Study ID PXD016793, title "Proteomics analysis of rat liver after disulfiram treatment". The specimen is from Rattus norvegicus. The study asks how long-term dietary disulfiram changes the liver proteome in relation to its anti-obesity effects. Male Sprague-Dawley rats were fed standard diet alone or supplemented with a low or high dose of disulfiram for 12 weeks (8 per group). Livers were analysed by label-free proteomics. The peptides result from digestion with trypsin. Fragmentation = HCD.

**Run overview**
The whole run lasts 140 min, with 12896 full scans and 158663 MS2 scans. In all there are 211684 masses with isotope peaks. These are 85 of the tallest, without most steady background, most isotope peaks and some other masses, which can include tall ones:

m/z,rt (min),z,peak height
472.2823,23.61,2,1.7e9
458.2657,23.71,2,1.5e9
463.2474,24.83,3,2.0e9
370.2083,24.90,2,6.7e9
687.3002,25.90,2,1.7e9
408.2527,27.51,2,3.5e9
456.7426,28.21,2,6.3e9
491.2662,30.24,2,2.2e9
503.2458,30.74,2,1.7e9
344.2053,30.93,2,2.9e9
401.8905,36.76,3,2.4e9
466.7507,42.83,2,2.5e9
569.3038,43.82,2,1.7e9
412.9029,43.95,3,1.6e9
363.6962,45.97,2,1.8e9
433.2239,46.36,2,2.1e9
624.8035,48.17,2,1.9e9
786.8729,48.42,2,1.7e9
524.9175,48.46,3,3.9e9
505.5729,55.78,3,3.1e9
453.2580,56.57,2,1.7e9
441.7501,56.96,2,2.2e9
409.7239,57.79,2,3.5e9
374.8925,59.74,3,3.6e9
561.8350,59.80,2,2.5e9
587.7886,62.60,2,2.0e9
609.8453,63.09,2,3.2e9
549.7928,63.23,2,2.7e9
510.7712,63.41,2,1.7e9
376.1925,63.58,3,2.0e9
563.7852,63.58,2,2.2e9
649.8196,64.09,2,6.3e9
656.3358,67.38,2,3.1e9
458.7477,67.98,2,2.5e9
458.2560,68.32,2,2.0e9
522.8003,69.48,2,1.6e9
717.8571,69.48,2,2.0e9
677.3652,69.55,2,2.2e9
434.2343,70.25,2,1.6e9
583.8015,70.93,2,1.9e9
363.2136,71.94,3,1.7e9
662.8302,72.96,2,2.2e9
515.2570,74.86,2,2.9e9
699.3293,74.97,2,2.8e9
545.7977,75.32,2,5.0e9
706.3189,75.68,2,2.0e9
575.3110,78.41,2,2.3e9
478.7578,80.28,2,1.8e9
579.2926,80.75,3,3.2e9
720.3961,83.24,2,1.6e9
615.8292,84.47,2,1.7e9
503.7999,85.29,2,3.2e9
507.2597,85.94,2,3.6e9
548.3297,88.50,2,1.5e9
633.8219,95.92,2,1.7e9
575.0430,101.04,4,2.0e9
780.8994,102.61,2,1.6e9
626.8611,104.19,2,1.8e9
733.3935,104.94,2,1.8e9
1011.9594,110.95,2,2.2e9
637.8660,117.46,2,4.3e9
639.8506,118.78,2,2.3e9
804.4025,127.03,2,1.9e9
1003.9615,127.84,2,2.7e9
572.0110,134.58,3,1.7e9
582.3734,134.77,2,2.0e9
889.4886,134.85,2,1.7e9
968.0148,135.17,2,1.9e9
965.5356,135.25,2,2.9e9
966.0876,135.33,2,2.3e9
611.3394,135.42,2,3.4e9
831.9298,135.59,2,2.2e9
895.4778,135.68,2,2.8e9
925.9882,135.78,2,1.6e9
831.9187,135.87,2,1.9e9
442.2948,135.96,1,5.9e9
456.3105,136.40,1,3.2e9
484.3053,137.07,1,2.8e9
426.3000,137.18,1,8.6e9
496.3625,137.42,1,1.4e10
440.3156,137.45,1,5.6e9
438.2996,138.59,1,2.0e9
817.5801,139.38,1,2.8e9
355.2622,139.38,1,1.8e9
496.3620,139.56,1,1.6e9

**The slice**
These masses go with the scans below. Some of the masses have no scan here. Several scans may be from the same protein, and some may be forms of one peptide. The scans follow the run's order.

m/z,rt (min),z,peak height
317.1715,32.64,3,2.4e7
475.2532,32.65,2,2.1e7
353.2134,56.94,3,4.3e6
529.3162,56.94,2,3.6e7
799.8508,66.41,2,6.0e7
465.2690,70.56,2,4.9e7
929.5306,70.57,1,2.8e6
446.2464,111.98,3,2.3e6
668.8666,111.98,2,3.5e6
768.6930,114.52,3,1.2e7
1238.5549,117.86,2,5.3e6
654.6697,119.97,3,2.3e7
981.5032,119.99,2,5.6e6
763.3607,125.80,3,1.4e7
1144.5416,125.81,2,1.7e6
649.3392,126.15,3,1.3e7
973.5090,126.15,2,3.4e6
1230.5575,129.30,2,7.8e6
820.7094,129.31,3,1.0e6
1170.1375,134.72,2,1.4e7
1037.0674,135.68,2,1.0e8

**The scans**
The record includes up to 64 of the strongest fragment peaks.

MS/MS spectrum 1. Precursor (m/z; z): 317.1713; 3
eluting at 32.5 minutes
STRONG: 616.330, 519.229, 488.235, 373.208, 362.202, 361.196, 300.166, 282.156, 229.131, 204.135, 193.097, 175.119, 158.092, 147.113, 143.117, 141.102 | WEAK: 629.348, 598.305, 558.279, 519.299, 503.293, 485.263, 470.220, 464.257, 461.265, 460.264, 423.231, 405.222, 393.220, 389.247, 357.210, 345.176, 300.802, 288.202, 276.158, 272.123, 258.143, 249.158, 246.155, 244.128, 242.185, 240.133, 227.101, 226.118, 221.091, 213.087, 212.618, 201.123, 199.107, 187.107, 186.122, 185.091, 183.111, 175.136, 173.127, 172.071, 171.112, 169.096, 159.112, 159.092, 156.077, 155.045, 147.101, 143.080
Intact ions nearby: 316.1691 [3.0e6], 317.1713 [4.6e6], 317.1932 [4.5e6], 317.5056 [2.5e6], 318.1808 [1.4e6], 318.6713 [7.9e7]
Match: GYLKDPEK
Probability correct: 0.99
Protein: Long-chain-fatty-acid--CoA ligase 5 (Acsl5, O88813)
Assignments: {"147.113": "y1+ +K", "276.158": "y2+ +E", "373.208": "y3+ +P", "187.107": "y3++", "488.235": "y4+ +D", "616.330": "y5+ +K", "221.091": "b2+ +GY", "258.143": "y2-H2O+", "470.220": "y4-H2O+", "193.097": "a2+", "357.210": "int(LKD)"}

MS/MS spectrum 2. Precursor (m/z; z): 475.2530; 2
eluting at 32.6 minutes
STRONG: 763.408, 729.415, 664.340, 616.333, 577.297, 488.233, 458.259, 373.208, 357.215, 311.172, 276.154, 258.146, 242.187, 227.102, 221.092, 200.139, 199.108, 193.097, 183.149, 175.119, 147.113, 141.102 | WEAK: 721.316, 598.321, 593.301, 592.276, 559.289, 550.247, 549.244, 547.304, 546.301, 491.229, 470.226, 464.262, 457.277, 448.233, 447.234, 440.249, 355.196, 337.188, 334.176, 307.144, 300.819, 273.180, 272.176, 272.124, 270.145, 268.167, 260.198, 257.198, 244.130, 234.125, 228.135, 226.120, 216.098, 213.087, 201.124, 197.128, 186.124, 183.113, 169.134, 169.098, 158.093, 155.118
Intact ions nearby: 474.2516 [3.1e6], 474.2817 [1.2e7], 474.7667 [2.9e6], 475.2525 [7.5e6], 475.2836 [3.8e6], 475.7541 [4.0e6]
Same neutral mass as scan 1, at another charge and at about the same time. The peaks in common include that scan's b2+, y1+, y2+, y3+, y4+ and y5+.
Match: GYLKDPEK
Probability correct: 0.99
Protein: Long-chain-fatty-acid--CoA ligase 5 (Acsl5, O88813)
Assignments: {"147.113": "y1+ +K", "276.154": "y2+ +E", "373.208": "y3+ +P", "488.233": "y4+ +D", "616.333": "y5+ +K", "729.415": "y6+ +L", "221.092": "b2+ +GY", "334.176": "b3+ +L", "577.297": "b5+ +KD", "258.146": "y2-H2O+", "355.196": "y3-H2O+", "470.226": "y4-H2O+", "598.321": "y5-H2O+", "559.289": "b5-H2O+", "193.097": "a2+", "199.108": "int(PE-CO)", "213.087": "int(DP)", "227.102": "int(PE)", "242.187": "int(LK)", "244.130": "int(KD)", "357.215": "int(LKD)"}

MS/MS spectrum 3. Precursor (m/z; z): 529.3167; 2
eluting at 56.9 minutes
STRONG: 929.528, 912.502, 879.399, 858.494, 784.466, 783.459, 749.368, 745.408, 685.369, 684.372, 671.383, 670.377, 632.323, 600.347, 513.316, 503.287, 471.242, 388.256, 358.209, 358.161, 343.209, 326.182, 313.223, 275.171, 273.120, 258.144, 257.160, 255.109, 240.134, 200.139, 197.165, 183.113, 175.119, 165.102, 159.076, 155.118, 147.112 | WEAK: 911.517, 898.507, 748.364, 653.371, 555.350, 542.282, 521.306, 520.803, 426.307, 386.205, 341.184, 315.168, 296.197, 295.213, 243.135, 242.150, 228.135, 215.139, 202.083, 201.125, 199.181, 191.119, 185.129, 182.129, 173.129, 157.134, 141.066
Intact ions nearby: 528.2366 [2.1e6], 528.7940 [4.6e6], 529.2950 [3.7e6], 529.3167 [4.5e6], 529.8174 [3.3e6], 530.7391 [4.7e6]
Match: KAILEDLQK
Probability correct: 0.99
Protein: Long-chain-fatty-acid--CoA ligase 5 (Acsl5, O88813)
Assignments: {"147.112": "y1+ +K", "275.171": "y2+ +Q", "388.256": "y3+ +L", "503.287": "y4+ +D", "632.323": "y5+ +E", "745.408": "y6+ +L", "858.494": "y7+ +I", "929.528": "y8+ +A", "200.139": "b2+ +KA", "313.223": "b3+ +I", "426.307": "b4+ +L", "555.350": "b5+ +E", "670.377": "b6+ +D", "783.459": "b7+ +L", "911.517": "b8+ +Q", "257.160": "y2-H2O+", "258.144": "y2-NH3+", "912.502": "y8-NH3+", "182.129": "b2-H2O+", "183.113": "b2-NH3+", "295.213": "b3-H2O+", "296.197": "b3-NH3+", "520.803": "parent-NH3++", "358.161": "int(LED)", "471.242": "int(ILED)", "521.306": "parent-NH3++ isotope"}
Probably co-isolated: ASNLASGIPAR, charge 2, m/z 528.79; its peaks: b2+ 159.076, y1+ 175.119, b3+ 273.120, y3+ 343.209, b4+ 386.205, y5+ 513.316, y6+ 600.347, y7+ 671.383, y8+ 784.466, y9+ 898.507

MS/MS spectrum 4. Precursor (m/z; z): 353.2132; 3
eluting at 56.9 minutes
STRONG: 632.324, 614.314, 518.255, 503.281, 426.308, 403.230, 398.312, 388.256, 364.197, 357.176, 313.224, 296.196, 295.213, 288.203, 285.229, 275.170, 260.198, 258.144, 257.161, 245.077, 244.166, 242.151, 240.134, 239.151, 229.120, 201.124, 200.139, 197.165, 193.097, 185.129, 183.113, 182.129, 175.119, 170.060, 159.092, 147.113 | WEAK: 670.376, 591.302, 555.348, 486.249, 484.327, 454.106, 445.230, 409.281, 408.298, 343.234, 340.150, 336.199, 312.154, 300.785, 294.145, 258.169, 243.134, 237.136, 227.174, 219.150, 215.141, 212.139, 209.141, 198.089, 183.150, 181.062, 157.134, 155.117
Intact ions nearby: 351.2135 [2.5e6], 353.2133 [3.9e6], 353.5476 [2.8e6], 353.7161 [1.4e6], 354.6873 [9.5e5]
Same neutral mass as scan 3, at another charge and at about the same time. Shared peaks include that scan's b4+, b5+, b6+, y1+, y2+, y3+, y4+ and y5+.
Match: KAILEDLQK
Probability correct: 0.99
Protein: Long-chain-fatty-acid--CoA ligase 5 (Acsl5, O88813)
Assignments: {"147.113": "y1+ +K", "275.170": "y2+ +Q", "388.256": "y3+ +L", "503.281": "y4+ +D", "632.324": "y5+ +E", "200.139": "b2+ +KA", "313.224": "b3+ +I", "426.308": "b4+ +L", "555.348": "b5+ +E", "670.376": "b6+ +D", "257.161": "y2-H2O+", "258.144": "y2-NH3+", "614.314": "y5-H2O+", "182.129": "b2-H2O+", "183.113": "b2-NH3+", "295.213": "b3-H2O+", "296.196": "b3-NH3+", "408.298": "b4-H2O+", "409.281": "b4-NH3+", "285.229": "a3+", "398.312": "a4+", "157.134": "int(AI-CO)", "185.129": "int(AI)", "201.124": "int(DL-CO)", "215.141": "int(LE-CO)", "227.174": "int(IL)", "229.120": "int(DL)", "242.151": "int(LQ)", "243.134": "int(LE)", "245.077": "int(ED)", "357.176": "int(DLQ)"}

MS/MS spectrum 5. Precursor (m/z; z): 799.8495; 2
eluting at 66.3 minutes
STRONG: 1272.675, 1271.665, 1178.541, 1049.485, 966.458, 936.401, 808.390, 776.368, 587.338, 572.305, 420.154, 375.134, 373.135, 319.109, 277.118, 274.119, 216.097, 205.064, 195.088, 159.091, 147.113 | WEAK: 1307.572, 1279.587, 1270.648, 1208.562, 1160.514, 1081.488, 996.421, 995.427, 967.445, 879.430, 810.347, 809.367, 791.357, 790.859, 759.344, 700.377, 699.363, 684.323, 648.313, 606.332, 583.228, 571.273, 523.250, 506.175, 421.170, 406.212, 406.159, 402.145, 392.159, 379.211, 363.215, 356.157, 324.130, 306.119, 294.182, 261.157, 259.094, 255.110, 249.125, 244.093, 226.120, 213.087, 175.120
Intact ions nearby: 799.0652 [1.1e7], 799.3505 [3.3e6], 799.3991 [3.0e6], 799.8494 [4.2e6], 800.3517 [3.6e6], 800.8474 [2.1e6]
Match: GSFEELC[+57.0215]QNQC[+57.0215]VK
Probability correct: 0.99
Protein: Long-chain-fatty-acid--CoA ligase 5 (Acsl5, O88813)
Assignments: {"147.113": "y1+ +K", "406.212": "y3+ +C[+57.0215]V", "648.313": "y5+ +NQ", "776.368": "y6+ +Q", "936.401": "y7+ +C[+57.0215]", "1049.485": "y8+ +L", "1307.572": "y10+ +EE", "421.170": "b4+", "759.344": "y6-NH3+", "1160.514": "y9-H2O+", "274.119": "b3-H2O+", "406.159": "int(FEE)"}

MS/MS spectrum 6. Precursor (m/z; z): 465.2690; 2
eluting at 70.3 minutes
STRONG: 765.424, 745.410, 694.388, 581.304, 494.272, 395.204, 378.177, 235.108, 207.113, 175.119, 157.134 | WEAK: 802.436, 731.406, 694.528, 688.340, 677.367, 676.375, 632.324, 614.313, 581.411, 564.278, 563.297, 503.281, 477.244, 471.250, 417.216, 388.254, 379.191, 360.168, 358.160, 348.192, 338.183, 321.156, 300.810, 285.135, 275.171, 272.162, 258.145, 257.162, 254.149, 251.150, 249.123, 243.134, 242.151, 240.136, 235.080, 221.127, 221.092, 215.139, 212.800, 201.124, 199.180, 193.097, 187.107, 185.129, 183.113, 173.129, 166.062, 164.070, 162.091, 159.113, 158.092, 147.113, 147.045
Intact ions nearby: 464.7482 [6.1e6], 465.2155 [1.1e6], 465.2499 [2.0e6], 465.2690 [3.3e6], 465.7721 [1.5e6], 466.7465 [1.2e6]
Compared with scan 4, the neutral mass is about 128.09 Da lighter. The peaks in common include scan 4's y1+, y2+, y3+, y4+ and y5+. Moved by the same mass: scan 4's b3+ to 185.129 (b2+ here).
Match: AILEDLQK
Probability correct: 0.99
Protein: Long-chain-fatty-acid--CoA ligase 5 (Acsl5, O88813)
Assignments: {"147.113": "y1+ +K", "275.171": "y2+ +Q", "388.254": "y3+ +L", "503.281": "y4+ +D", "632.324": "y5+ +E", "745.410": "y6+ +L", "185.129": "b2+ +AI", "257.162": "y2-H2O+", "258.145": "y2-NH3+", "614.313": "y5-H2O+", "765.424": "b7-H2O+", "157.134": "a2+", "358.160": "int(LED)"}
Probably co-isolated: YALSVGYR, charge 2, m/z 464.75; its peaks: y1+ 175.119, b2+ 235.108, y2+ 338.183, b3+ 348.192, y3+ 395.204, y4+ 494.272, y5+ 581.304, y6+ 694.388

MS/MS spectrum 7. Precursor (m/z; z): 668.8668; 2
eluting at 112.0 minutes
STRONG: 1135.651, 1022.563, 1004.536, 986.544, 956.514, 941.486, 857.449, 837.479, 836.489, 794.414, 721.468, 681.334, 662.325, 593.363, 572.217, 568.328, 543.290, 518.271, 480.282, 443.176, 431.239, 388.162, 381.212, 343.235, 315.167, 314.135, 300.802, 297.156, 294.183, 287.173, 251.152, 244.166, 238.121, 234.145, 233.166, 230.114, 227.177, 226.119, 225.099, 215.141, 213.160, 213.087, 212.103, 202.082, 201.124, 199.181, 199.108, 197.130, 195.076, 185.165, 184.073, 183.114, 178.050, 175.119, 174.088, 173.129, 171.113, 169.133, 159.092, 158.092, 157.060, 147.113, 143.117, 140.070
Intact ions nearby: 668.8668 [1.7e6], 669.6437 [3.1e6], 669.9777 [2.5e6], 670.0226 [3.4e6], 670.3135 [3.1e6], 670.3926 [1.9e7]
Match: NSLWDKLVFSK
Probability correct: 0.99
Protein: Long-chain-fatty-acid--CoA ligase 5 (Acsl5, O88813)
Assignments: {"147.113": "y1+ +K", "234.145": "y2+ +S", "381.212": "y3+ +F", "480.282": "y4+ +V", "593.363": "y5+ +L", "721.468": "y6+ +K", "836.489": "y7+ +D", "1022.563": "y8+ +W", "1135.651": "y9+ +L", "568.328": "y9++", "202.082": "b2+ +NS", "315.167": "b3+ +L", "857.449": "b7+", "956.514": "b8+ +V", "184.073": "b2-H2O+", "297.156": "b3-H2O+", "543.290": "b9-H2O++", "174.088": "a2+", "287.173": "a3+", "173.129": "int(SL-CO)", "183.114": "int(SL-H2O)", "185.165": "int(LV-CO)", "201.124": "int(SL)", "213.160": "int(LV)", "159.092": "immonium W"}
Probably co-isolated: TQPTDEEM[+15.9949]LFIYSHFK, charge 3, m/z 667.98; its peaks: b2+ 230.114, y2+ 294.183, y3+ 431.239, y4+ 518.271, y5+ 681.334, y6+ 794.414, y7+ 941.486

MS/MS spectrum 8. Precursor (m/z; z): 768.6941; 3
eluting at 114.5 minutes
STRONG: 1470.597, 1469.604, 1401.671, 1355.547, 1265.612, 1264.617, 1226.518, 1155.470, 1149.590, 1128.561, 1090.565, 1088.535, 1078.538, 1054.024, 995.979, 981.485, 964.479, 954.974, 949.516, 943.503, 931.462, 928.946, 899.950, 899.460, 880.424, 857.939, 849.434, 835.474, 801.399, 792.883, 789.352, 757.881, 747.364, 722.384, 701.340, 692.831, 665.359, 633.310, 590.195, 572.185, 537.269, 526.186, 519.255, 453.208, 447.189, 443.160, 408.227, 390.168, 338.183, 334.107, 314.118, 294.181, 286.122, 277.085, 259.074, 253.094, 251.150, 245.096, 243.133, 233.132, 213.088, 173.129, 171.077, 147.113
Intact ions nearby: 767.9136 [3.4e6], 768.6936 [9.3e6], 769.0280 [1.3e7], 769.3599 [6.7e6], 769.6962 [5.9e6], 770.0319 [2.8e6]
Match: C[+39.9949]GIEM[+15.9949]LSLHDAENLGKENFK
Probability correct: 0.70
Protein: Long-chain-fatty-acid--CoA ligase 5 (Acsl5, O88813), if the peptide is right
Assignments: {"147.113": "y1+ +K", "294.181": "y2+ +F", "408.227": "y3+ +N", "537.269": "y4+ +E", "665.359": "y5+ +K", "722.384": "y6+ +G", "835.474": "y7+ +L", "949.516": "y8+ +N", "1078.538": "y9+ +E", "1149.590": "y10+ +A", "1264.617": "y11+ +D", "1401.671": "y12+ +H", "701.340": "y12++", "757.881": "y13++ +L", "801.399": "y14++ +S", "857.939": "y15++ +L", "931.462": "y16++ +M[+15.9949]", "995.979": "y17++ +E", "314.118": "b3+ +C[+39.9949]GI", "443.160": "b4+ +E", "590.195": "b5+ +M[+15.9949]", "1155.470": "b10+", "1226.518": "b11+ +A", "1355.547": "b12+ +E", "1469.604": "b13+ +N", "519.255": "y4-H2O+", "692.831": "y12-NH3++", "792.883": "y14-NH3++", "849.434": "y15-NH3++", "899.460": "y16-CH4SO++", "572.185": "b5-H2O+", "286.122": "a3+", "747.364": "parent-CH4SO+++", "243.133": "int(IE)", "251.150": "int(LH)", "253.094": "int(HD)", "259.074": "int(EM[+15.9949]-H2O)", "277.085": "int(EM[+15.9949])", "338.183": "int(SLH)", "390.168": "int(IEM[+15.9949])", "447.189": "int(GIEM[+15.9949])", "453.208": "int(SLHD)", "1265.612": "y11+ isotope", "1470.597": "b13+ isotope"}

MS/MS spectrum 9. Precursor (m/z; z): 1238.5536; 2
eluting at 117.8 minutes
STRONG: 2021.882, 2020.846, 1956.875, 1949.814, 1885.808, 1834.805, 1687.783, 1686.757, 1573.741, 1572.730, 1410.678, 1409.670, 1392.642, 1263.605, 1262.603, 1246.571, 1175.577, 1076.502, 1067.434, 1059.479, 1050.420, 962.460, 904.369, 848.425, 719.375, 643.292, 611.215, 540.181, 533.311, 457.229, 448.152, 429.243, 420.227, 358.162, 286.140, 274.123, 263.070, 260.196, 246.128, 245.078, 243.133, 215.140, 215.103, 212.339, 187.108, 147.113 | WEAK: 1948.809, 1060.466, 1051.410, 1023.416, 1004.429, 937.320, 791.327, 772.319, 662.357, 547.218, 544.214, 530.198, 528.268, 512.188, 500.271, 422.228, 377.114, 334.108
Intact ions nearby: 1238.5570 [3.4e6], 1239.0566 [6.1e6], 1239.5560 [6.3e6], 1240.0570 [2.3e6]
Match: LEDVADM[+15.9949]NYFSVNNEGEIC[+57.0215]IK
Probability correct: 0.99
Protein: Long-chain-fatty-acid--CoA ligase 5 (Acsl5, O88813)
Assignments: {"147.113": "y1+ +K", "260.196": "y2+ +I", "420.227": "y3+ +C[+57.0215]", "533.311": "y4+ +I", "662.357": "y5+ +E", "719.375": "y6+ +G", "848.425": "y7+ +E", "962.460": "y8+ +N", "1076.502": "y9+ +N", "1175.577": "y10+ +V", "1262.603": "y11+ +S", "1409.670": "y12+ +F", "1572.730": "y13+ +Y", "243.133": "b2+ +LE", "358.162": "b3+ +D", "457.229": "b4+ +V", "528.268": "b5+ +A", "643.292": "b6+ +D", "904.369": "b8+ +M[+15.9949]N", "1067.434": "b9+ +Y", "1059.479": "y9-NH3+", "1392.642": "y12-NH3+", "772.319": "b7-H2O+", "215.140": "a2+", "500.271": "a5+", "187.108": "int(SV)", "215.103": "int(DV)", "245.078": "int(ED)", "246.128": "int(IC[+57.0215]-CO)", "263.070": "int(DM[+15.9949])", "274.123": "int(IC[+57.0215])", "286.140": "int(DVA)", "334.108": "int(ADM[+15.9949])", "377.114": "int(DM[+15.9949]N)", "448.152": "int(ADM[+15.9949]N)", "1263.605": "y11+ isotope", "1410.678": "y12+ isotope"}

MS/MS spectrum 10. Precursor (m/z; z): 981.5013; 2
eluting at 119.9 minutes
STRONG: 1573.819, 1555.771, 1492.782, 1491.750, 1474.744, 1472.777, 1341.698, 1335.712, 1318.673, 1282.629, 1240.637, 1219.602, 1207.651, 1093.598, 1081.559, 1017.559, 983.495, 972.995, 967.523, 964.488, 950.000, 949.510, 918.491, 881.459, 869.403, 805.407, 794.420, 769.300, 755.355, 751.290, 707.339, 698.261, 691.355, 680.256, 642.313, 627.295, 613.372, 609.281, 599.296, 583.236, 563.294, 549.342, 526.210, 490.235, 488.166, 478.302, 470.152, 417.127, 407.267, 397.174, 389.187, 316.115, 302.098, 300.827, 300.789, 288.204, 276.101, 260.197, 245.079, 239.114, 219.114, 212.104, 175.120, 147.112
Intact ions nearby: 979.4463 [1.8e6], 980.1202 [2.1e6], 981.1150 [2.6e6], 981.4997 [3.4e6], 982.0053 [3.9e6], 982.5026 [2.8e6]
Match: GAM[+15.9949]LTHQNIVSNMAAFLK
Probability correct: 0.99
Protein: Long-chain-fatty-acid--CoA ligase 5 (Acsl5, O88813)
Assignments: {"147.112": "y1+ +K", "260.197": "y2+ +L", "407.267": "y3+ +F", "478.302": "y4+ +A", "549.342": "y5+ +A", "794.420": "y7+ +NM", "881.459": "y8+ +S", "1207.651": "y11+ +NIV", "1335.712": "y12+ +Q", "1472.777": "y13+ +H", "1573.819": "y14+ +T", "276.101": "b3+ +GAM[+15.9949]", "389.187": "b4+ +L", "490.235": "b5+ +T", "627.295": "b6+ +H", "755.355": "b7+ +Q", "869.403": "b8+ +N", "1081.559": "b10+ +IV", "1282.629": "b12+ +SN", "707.339": "b13++ +M", "1318.673": "y12-NH3+", "212.104": "b3-CH4SO+", "563.294": "b6-CH4SO+", "609.281": "b6-H2O+", "691.355": "b7-CH4SO+", "1017.559": "b10-CH4SO+", "1491.750": "b15-CH4SO+", "599.296": "a6+", "949.510": "parent-CH4SO++", "972.995": "parent-NH3++", "219.114": "int(AF)", "239.114": "int(TH)"}

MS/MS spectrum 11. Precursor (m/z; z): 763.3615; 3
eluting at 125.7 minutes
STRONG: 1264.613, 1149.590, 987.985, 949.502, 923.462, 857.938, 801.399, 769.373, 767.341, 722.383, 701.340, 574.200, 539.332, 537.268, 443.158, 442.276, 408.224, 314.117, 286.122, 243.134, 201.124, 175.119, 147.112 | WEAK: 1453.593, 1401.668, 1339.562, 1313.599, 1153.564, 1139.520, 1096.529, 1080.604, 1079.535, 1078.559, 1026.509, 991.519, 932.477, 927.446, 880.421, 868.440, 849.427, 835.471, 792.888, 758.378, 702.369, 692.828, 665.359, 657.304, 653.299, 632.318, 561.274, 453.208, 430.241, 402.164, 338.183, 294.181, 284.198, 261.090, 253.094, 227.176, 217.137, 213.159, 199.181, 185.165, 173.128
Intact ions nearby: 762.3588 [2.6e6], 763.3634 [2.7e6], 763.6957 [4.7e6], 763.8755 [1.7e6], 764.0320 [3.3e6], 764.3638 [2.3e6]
Match: C[+39.9949]GIEMLSLHDAENLGKENFK
Probability correct: 0.70
Protein: Long-chain-fatty-acid--CoA ligase 5 (Acsl5, O88813), if the peptide is right
Assignments: {"147.112": "y1+ +K", "294.181": "y2+ +F", "408.224": "y3+ +N", "537.268": "y4+ +E", "665.359": "y5+ +K", "722.383": "y6+ +G", "835.471": "y7+ +L", "949.502": "y8+ +N", "1078.559": "y9+ +E", "1149.590": "y10+ +A", "1264.613": "y11+ +D", "1401.668": "y12+ +H", "701.340": "y12++", "801.399": "y14++ +SL", "857.938": "y15++ +L", "923.462": "y16++ +M", "987.985": "y17++ +E", "314.117": "b3+ +C[+39.9949]GI", "443.158": "b4+ +E", "574.200": "b5+ +M", "1339.562": "b12+", "1453.593": "b13+ +N", "932.477": "y8-NH3+", "692.828": "y12-NH3++", "792.888": "y14-NH3++", "849.427": "y15-NH3++", "286.122": "a3+", "173.128": "int(LS-CO)", "201.124": "int(LS)", "243.134": "int(IE)", "253.094": "int(HD)", "261.090": "int(EM)", "338.183": "int(SLH)", "453.208": "int(SLHD)"}

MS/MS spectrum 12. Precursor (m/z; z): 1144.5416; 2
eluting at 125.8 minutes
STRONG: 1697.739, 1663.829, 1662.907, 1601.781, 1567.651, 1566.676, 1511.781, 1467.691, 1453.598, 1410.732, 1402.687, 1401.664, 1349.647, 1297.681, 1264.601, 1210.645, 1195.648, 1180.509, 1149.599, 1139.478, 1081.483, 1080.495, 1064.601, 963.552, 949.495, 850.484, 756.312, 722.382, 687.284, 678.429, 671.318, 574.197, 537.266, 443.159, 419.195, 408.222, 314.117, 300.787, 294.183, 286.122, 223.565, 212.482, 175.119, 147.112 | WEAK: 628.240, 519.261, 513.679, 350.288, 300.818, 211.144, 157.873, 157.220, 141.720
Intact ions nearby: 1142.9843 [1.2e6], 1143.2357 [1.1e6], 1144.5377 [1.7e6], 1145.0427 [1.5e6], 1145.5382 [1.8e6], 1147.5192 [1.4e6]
Match: C[+39.9949]GIEMLSLHDAENLGKENFK
Probability correct: 0.70
Protein: Long-chain-fatty-acid--CoA ligase 5 (Acsl5, O88813), if the peptide is right
Assignments: {"147.112": "y1+ +K", "294.183": "y2+ +F", "408.222": "y3+ +N", "537.266": "y4+ +E", "722.382": "y6+ +GK", "949.495": "y8+ +NL", "1149.599": "y10+ +AE", "1264.601": "y11+ +D", "1401.664": "y12+ +H", "1601.781": "y14+ +SL", "314.117": "b3+ +C[+39.9949]GI", "443.159": "b4+ +E", "574.197": "b5+ +M", "687.284": "b6+ +L", "1139.478": "b10+", "1453.598": "b13+ +AEN", "1566.676": "b14+ +L", "519.261": "y4-H2O+", "756.312": "b7-H2O+", "286.122": "a3+"}

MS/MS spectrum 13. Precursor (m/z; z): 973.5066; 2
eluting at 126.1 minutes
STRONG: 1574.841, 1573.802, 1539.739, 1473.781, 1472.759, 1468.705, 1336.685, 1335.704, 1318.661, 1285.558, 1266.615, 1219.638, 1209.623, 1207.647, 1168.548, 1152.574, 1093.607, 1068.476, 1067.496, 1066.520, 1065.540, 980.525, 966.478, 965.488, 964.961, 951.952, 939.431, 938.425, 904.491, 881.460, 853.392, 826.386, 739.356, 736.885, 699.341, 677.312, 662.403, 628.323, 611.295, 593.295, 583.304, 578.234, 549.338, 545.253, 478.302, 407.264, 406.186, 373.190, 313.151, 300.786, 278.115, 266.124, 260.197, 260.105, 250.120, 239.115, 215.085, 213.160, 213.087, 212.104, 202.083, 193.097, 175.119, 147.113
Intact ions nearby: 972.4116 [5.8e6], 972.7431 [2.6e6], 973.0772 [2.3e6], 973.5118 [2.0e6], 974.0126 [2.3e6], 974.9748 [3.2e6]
Compared with scan 10, the neutral mass is about 15.99 Da lighter. Recurring here: scan 10's y3+, y4+, y5+, y8+, y11+, y12+, y13+ and y14+. Moved by the same mass: that scan's b3+ to 260.105, b4+ to 373.190, b6+ to 611.295, b7+ to 739.356, b12+ to 1266.615.
Match: GAMLTHQNIVSNMAAFLK
Probability correct: 0.99
Protein: Long-chain-fatty-acid--CoA ligase 5 (Acsl5, O88813)
Assignments: {"147.113": "y1+ +K", "260.197": "y2+ +L", "407.264": "y3+ +F", "478.302": "y4+ +A", "549.338": "y5+ +A", "881.460": "y8+ +SNM", "980.525": "y9+ +V", "1093.607": "y10+ +I", "1207.647": "y11+ +N", "1335.704": "y12+ +Q", "1472.759": "y13+ +H", "736.885": "y13++", "1573.802": "y14+ +T", "260.105": "b3+ +GAM", "373.190": "b4+ +L", "611.295": "b6+ +TH", "739.356": "b7+ +Q", "853.392": "b8+ +N", "966.478": "b9+ +I", "1065.540": "b10+ +V", "1152.574": "b11+ +S", "1266.615": "b12+ +N", "699.341": "b13++ +M", "1468.705": "b14+ +A", "1539.739": "b15+ +A", "1318.661": "y12-NH3+", "593.295": "b6-H2O+", "583.304": "a6+", "202.083": "int(SN)", "213.160": "int(IV)", "239.115": "int(TH)", "266.124": "int(HQ)"}

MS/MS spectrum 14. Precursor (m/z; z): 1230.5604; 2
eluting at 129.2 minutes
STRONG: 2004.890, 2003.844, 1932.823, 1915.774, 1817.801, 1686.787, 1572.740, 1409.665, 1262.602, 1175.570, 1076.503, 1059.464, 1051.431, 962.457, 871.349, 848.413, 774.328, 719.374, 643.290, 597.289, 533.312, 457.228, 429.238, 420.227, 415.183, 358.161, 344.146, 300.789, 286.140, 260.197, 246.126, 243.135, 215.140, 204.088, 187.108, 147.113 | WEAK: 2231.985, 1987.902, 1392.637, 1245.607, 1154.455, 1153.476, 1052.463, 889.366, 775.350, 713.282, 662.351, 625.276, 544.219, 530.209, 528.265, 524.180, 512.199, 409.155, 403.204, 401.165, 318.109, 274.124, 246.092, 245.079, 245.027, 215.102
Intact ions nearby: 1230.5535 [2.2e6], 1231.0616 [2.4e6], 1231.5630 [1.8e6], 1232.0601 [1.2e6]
Relative to scan 9, the neutral mass is about 15.99 Da lighter. Shared peaks include that scan's y6+, y7+, y8+, y9+, y10+, y11+, y12+ and y13+. Shifted by that mass: scan 9's b9+ to 1051.431.
Match: LEDVADMNYFSVNNEGEIC[+57.0215]IK
Probability correct: 0.99
Protein: Long-chain-fatty-acid--CoA ligase 5 (Acsl5, O88813)
Assignments: {"147.113": "y1+ +K", "260.197": "y2+ +I", "420.227": "y3+ +C[+57.0215]", "533.312": "y4+ +I", "662.351": "y5+ +E", "719.374": "y6+ +G", "848.413": "y7+ +E", "962.457": "y8+ +N", "1076.503": "y9+ +N", "1175.570": "y10+ +V", "1262.602": "y11+ +S", "1409.665": "y12+ +F", "1572.740": "y13+ +Y", "1686.787": "y14+ +N", "1817.801": "y15+ +M", "1932.823": "y16+ +D", "2003.844": "y17+ +A", "243.135": "b2+ +LE", "358.161": "b3+ +D", "457.228": "b4+ +V", "528.265": "b5+ +A", "643.290": "b6+ +D", "774.328": "b7+ +M", "1051.431": "b9+ +NY", "403.204": "y3-NH3+", "1059.464": "y9-NH3+", "1392.637": "y12-NH3+", "625.276": "b6-H2O+", "871.349": "b8-NH3+", "215.140": "a2+", "187.108": "int(SV)", "215.102": "int(DV)", "246.092": "int(MN)", "246.126": "int(IC[+57.0215]-CO)", "274.124": "int(IC[+57.0215])", "286.140": "int(DVA)", "318.109": "int(ADM)", "344.146": "int(EDV)", "401.165": "int(DVAD)", "409.155": "int(MNY)", "415.183": "int(EDVA)", "524.180": "int(DMNY)"}

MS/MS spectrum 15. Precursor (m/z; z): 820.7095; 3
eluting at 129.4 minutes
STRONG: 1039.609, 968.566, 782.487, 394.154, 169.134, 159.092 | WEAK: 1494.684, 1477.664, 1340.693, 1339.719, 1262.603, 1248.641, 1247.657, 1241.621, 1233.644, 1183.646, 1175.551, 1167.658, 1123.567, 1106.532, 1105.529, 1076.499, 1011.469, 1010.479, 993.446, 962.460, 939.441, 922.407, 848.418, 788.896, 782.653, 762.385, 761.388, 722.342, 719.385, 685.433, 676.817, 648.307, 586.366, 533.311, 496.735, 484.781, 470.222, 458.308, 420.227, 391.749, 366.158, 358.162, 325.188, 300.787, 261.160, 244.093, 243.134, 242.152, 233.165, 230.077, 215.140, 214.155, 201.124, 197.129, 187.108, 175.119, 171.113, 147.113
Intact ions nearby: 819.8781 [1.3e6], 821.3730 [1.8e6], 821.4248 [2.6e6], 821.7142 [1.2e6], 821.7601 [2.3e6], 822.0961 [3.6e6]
The same neutral mass as scan 14, in a different charge state and at about the same time. The peaks in common include scan 14's b3+, y1+, y3+, y4+, y7+, y8+, y9+ and y11+.
Match: LEDVADMNYFSVNNEGEIC[+57.0215]IK
Probability correct: 0.90
Protein: Long-chain-fatty-acid--CoA ligase 5 (Acsl5, O88813)
Assignments: {"147.113": "y1+ +K", "420.227": "y3+ +C[+57.0215]I", "533.311": "y4+ +I", "848.418": "y7+ +EGE", "962.460": "y8+ +N", "1076.499": "y9+ +N", "1262.603": "y11+ +SV", "243.134": "b2+ +LE", "358.162": "b3+ +D", "993.446": "y17-H2O++", "215.140": "a2+"}
Probably co-isolated: QIEGHTIC[+57.0215]ALGDGAAWPVQGLIR, charge 3, m/z 821.43; its peaks: y1+ 175.119, b2+ 242.152, y4+ 458.308, y5+ 586.366, y6+ 685.433, y7+ 782.487, b8+ 939.441, y8+ 968.566, b9+ 1010.479, y9+ 1039.609, y11+ 1167.658, y13+ 1339.719

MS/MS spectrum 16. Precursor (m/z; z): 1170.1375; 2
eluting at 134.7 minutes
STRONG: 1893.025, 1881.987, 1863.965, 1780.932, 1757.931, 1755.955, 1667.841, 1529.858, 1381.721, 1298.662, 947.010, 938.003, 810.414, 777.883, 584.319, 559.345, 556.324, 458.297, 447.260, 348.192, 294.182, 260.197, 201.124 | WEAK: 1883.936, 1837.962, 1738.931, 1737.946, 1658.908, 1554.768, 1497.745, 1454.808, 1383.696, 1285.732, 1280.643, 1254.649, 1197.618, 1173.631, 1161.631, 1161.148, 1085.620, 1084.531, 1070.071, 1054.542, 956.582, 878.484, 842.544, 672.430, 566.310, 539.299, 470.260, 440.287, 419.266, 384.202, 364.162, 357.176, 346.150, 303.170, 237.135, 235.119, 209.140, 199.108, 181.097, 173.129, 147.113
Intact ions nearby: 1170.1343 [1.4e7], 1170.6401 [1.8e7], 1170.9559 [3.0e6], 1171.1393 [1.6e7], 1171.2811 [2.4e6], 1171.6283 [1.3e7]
Match: SIFVHPEPFSIENGLLTPTLK
Probability correct: 0.99
Protein: Long-chain-fatty-acid--CoA ligase 5 (Acsl5, O88813)
Assignments: {"147.113": "y1+ +K", "260.197": "y2+ +L", "458.297": "y4+ +PT", "559.345": "y5+ +T", "672.430": "y6+ +L", "842.544": "y8+ +GL", "956.582": "y9+ +N", "1085.620": "y10+ +E", "1285.732": "y12+ +SI", "1529.858": "y14+ +PF", "1658.908": "y15+ +E", "1755.955": "y16+ +P", "878.484": "y16++", "1893.025": "y17+ +H", "947.010": "y17++", "1070.071": "y19++ +FV", "201.124": "b2+ +SI", "348.192": "b3+ +F", "447.260": "b4+ +V", "584.319": "b5+ +H", "810.414": "b7+ +PE", "1054.542": "b9+ +PF", "1254.649": "b11+ +SI", "1383.696": "b12+ +E", "1497.745": "b13+ +N", "1554.768": "b14+ +G", "777.883": "b14++", "1667.841": "b15+ +L", "1780.932": "b16+ +L", "1881.987": "b17+ +T", "440.287": "y4-H2O+", "1737.946": "y16-H2O+", "1738.931": "y16-NH3+", "938.003": "y17-H2O++", "566.310": "b5-H2O+", "1863.965": "b17-H2O+", "173.129": "a2+", "419.266": "a4+", "556.324": "a5+", "1161.631": "parent-NH3++", "181.097": "int(TP-H2O)", "199.108": "int(TP)", "209.140": "int(VH-CO)", "235.119": "int(HP)", "237.135": "int(VH)", "346.150": "int(HPE-H2O)", "357.176": "int(IEN)", "364.162": "int(HPE)", "384.202": "int(FVH)"}

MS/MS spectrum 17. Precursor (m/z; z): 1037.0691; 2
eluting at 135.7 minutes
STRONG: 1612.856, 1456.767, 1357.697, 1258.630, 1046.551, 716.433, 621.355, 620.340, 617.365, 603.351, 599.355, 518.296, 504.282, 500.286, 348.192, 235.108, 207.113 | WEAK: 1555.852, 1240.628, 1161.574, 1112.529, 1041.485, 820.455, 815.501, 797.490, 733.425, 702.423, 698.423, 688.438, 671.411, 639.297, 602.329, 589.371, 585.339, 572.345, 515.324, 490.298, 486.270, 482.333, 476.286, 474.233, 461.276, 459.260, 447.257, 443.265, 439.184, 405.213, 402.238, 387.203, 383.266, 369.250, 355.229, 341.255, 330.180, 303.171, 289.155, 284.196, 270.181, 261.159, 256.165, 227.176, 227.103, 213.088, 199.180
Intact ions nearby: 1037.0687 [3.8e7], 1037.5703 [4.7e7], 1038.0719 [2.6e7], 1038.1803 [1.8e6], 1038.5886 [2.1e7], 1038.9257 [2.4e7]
Match: SFLIGVVVPDPESLPSFAAK
Probability correct: 0.99
Protein: Long-chain-fatty-acid--CoA ligase 5 (Acsl5, O88813)
Assignments: {"620.340": "y6+", "733.425": "y7+ +L", "820.455": "y8+ +S", "1046.551": "y10+ +PE", "1161.574": "y11+ +D", "1258.630": "y12+ +P", "1357.697": "y13+ +V", "1456.767": "y14+ +V", "1612.856": "y16+ +GV", "235.108": "b2+ +SF", "348.192": "b3+ +L", "461.276": "b4+ +I", "518.296": "b5+ +G", "617.365": "b6+ +V", "716.433": "b7+ +V", "815.501": "b8+ +V", "602.329": "y6-H2O+", "1240.628": "y12-H2O+", "330.180": "b3-H2O+", "443.265": "b4-H2O+", "500.286": "b5-H2O+", "599.355": "b6-H2O+", "698.423": "b7-H2O+", "797.490": "b8-H2O+", "207.113": "a2+", "490.298": "a5+", "589.371": "a6+", "688.438": "a7+", "199.180": "int(LI-CO)", "213.088": "int(PD)", "227.103": "int(PE)", "227.176": "int(LI)", "256.165": "int(GVV)", "261.159": "int(FL)", "270.181": "int(IGV)", "284.196": "int(LIG)", "369.250": "int(IGVV)", "383.266": "int(LIGV)", "439.184": "int(PDPE)", "474.233": "int(PSFAA)", "639.297": "int(PDPESL)"}

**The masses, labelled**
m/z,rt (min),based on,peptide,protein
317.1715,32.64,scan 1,GYLKDPEK,Acsl5
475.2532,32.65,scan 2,GYLKDPEK,Acsl5
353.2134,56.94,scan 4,KAILEDLQK,Acsl5
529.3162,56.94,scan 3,KAILEDLQK,Acsl5
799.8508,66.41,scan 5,GSFEELC[+57.0215]QNQC[+57.0215]VK,Acsl5
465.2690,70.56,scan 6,AILEDLQK,Acsl5
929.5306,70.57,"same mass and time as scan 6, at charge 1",AILEDLQK,Acsl5
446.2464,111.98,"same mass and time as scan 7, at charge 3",NSLWDKLVFSK,Acsl5
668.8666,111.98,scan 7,NSLWDKLVFSK,Acsl5
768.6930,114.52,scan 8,C[+39.9949]GIEM[+15.9949]LSLHDAENLGKENFK (uncertain),"Acsl5, if the peptide is right"
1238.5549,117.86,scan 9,LEDVADM[+15.9949]NYFSVNNEGEIC[+57.0215]IK,Acsl5
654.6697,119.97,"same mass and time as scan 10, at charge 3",GAM[+15.9949]LTHQNIVSNMAAFLK,Acsl5
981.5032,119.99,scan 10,GAM[+15.9949]LTHQNIVSNMAAFLK,Acsl5
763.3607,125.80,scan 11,C[+39.9949]GIEMLSLHDAENLGKENFK (uncertain),"Acsl5, if the peptide is right"
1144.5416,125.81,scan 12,C[+39.9949]GIEMLSLHDAENLGKENFK (uncertain),"Acsl5, if the peptide is right"
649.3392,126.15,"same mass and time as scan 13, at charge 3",GAMLTHQNIVSNMAAFLK,Acsl5
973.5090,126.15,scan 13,GAMLTHQNIVSNMAAFLK,Acsl5
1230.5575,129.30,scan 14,LEDVADMNYFSVNNEGEIC[+57.0215]IK,Acsl5
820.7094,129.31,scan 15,LEDVADMNYFSVNNEGEIC[+57.0215]IK,Acsl5
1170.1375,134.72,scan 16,SIFVHPEPFSIENGLLTPTLK,Acsl5
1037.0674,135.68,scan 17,SFLIGVVVPDPESLPSFAAK,Acsl5

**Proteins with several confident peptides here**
- Scans 1, 2, 3, 4, 5, 6, 7, 9, 10, 13, 14, 15, 16 and 17: 9 peptides of Long-chain-fatty-acid--CoA ligase 5 (Acsl5, O88813). These scans cover residues 270-287, 394-404, 476-496, 503-510, 580-599, 604-625 and 640-660 of its 683 residues. Scans 8, 11 and 12 may belong here too.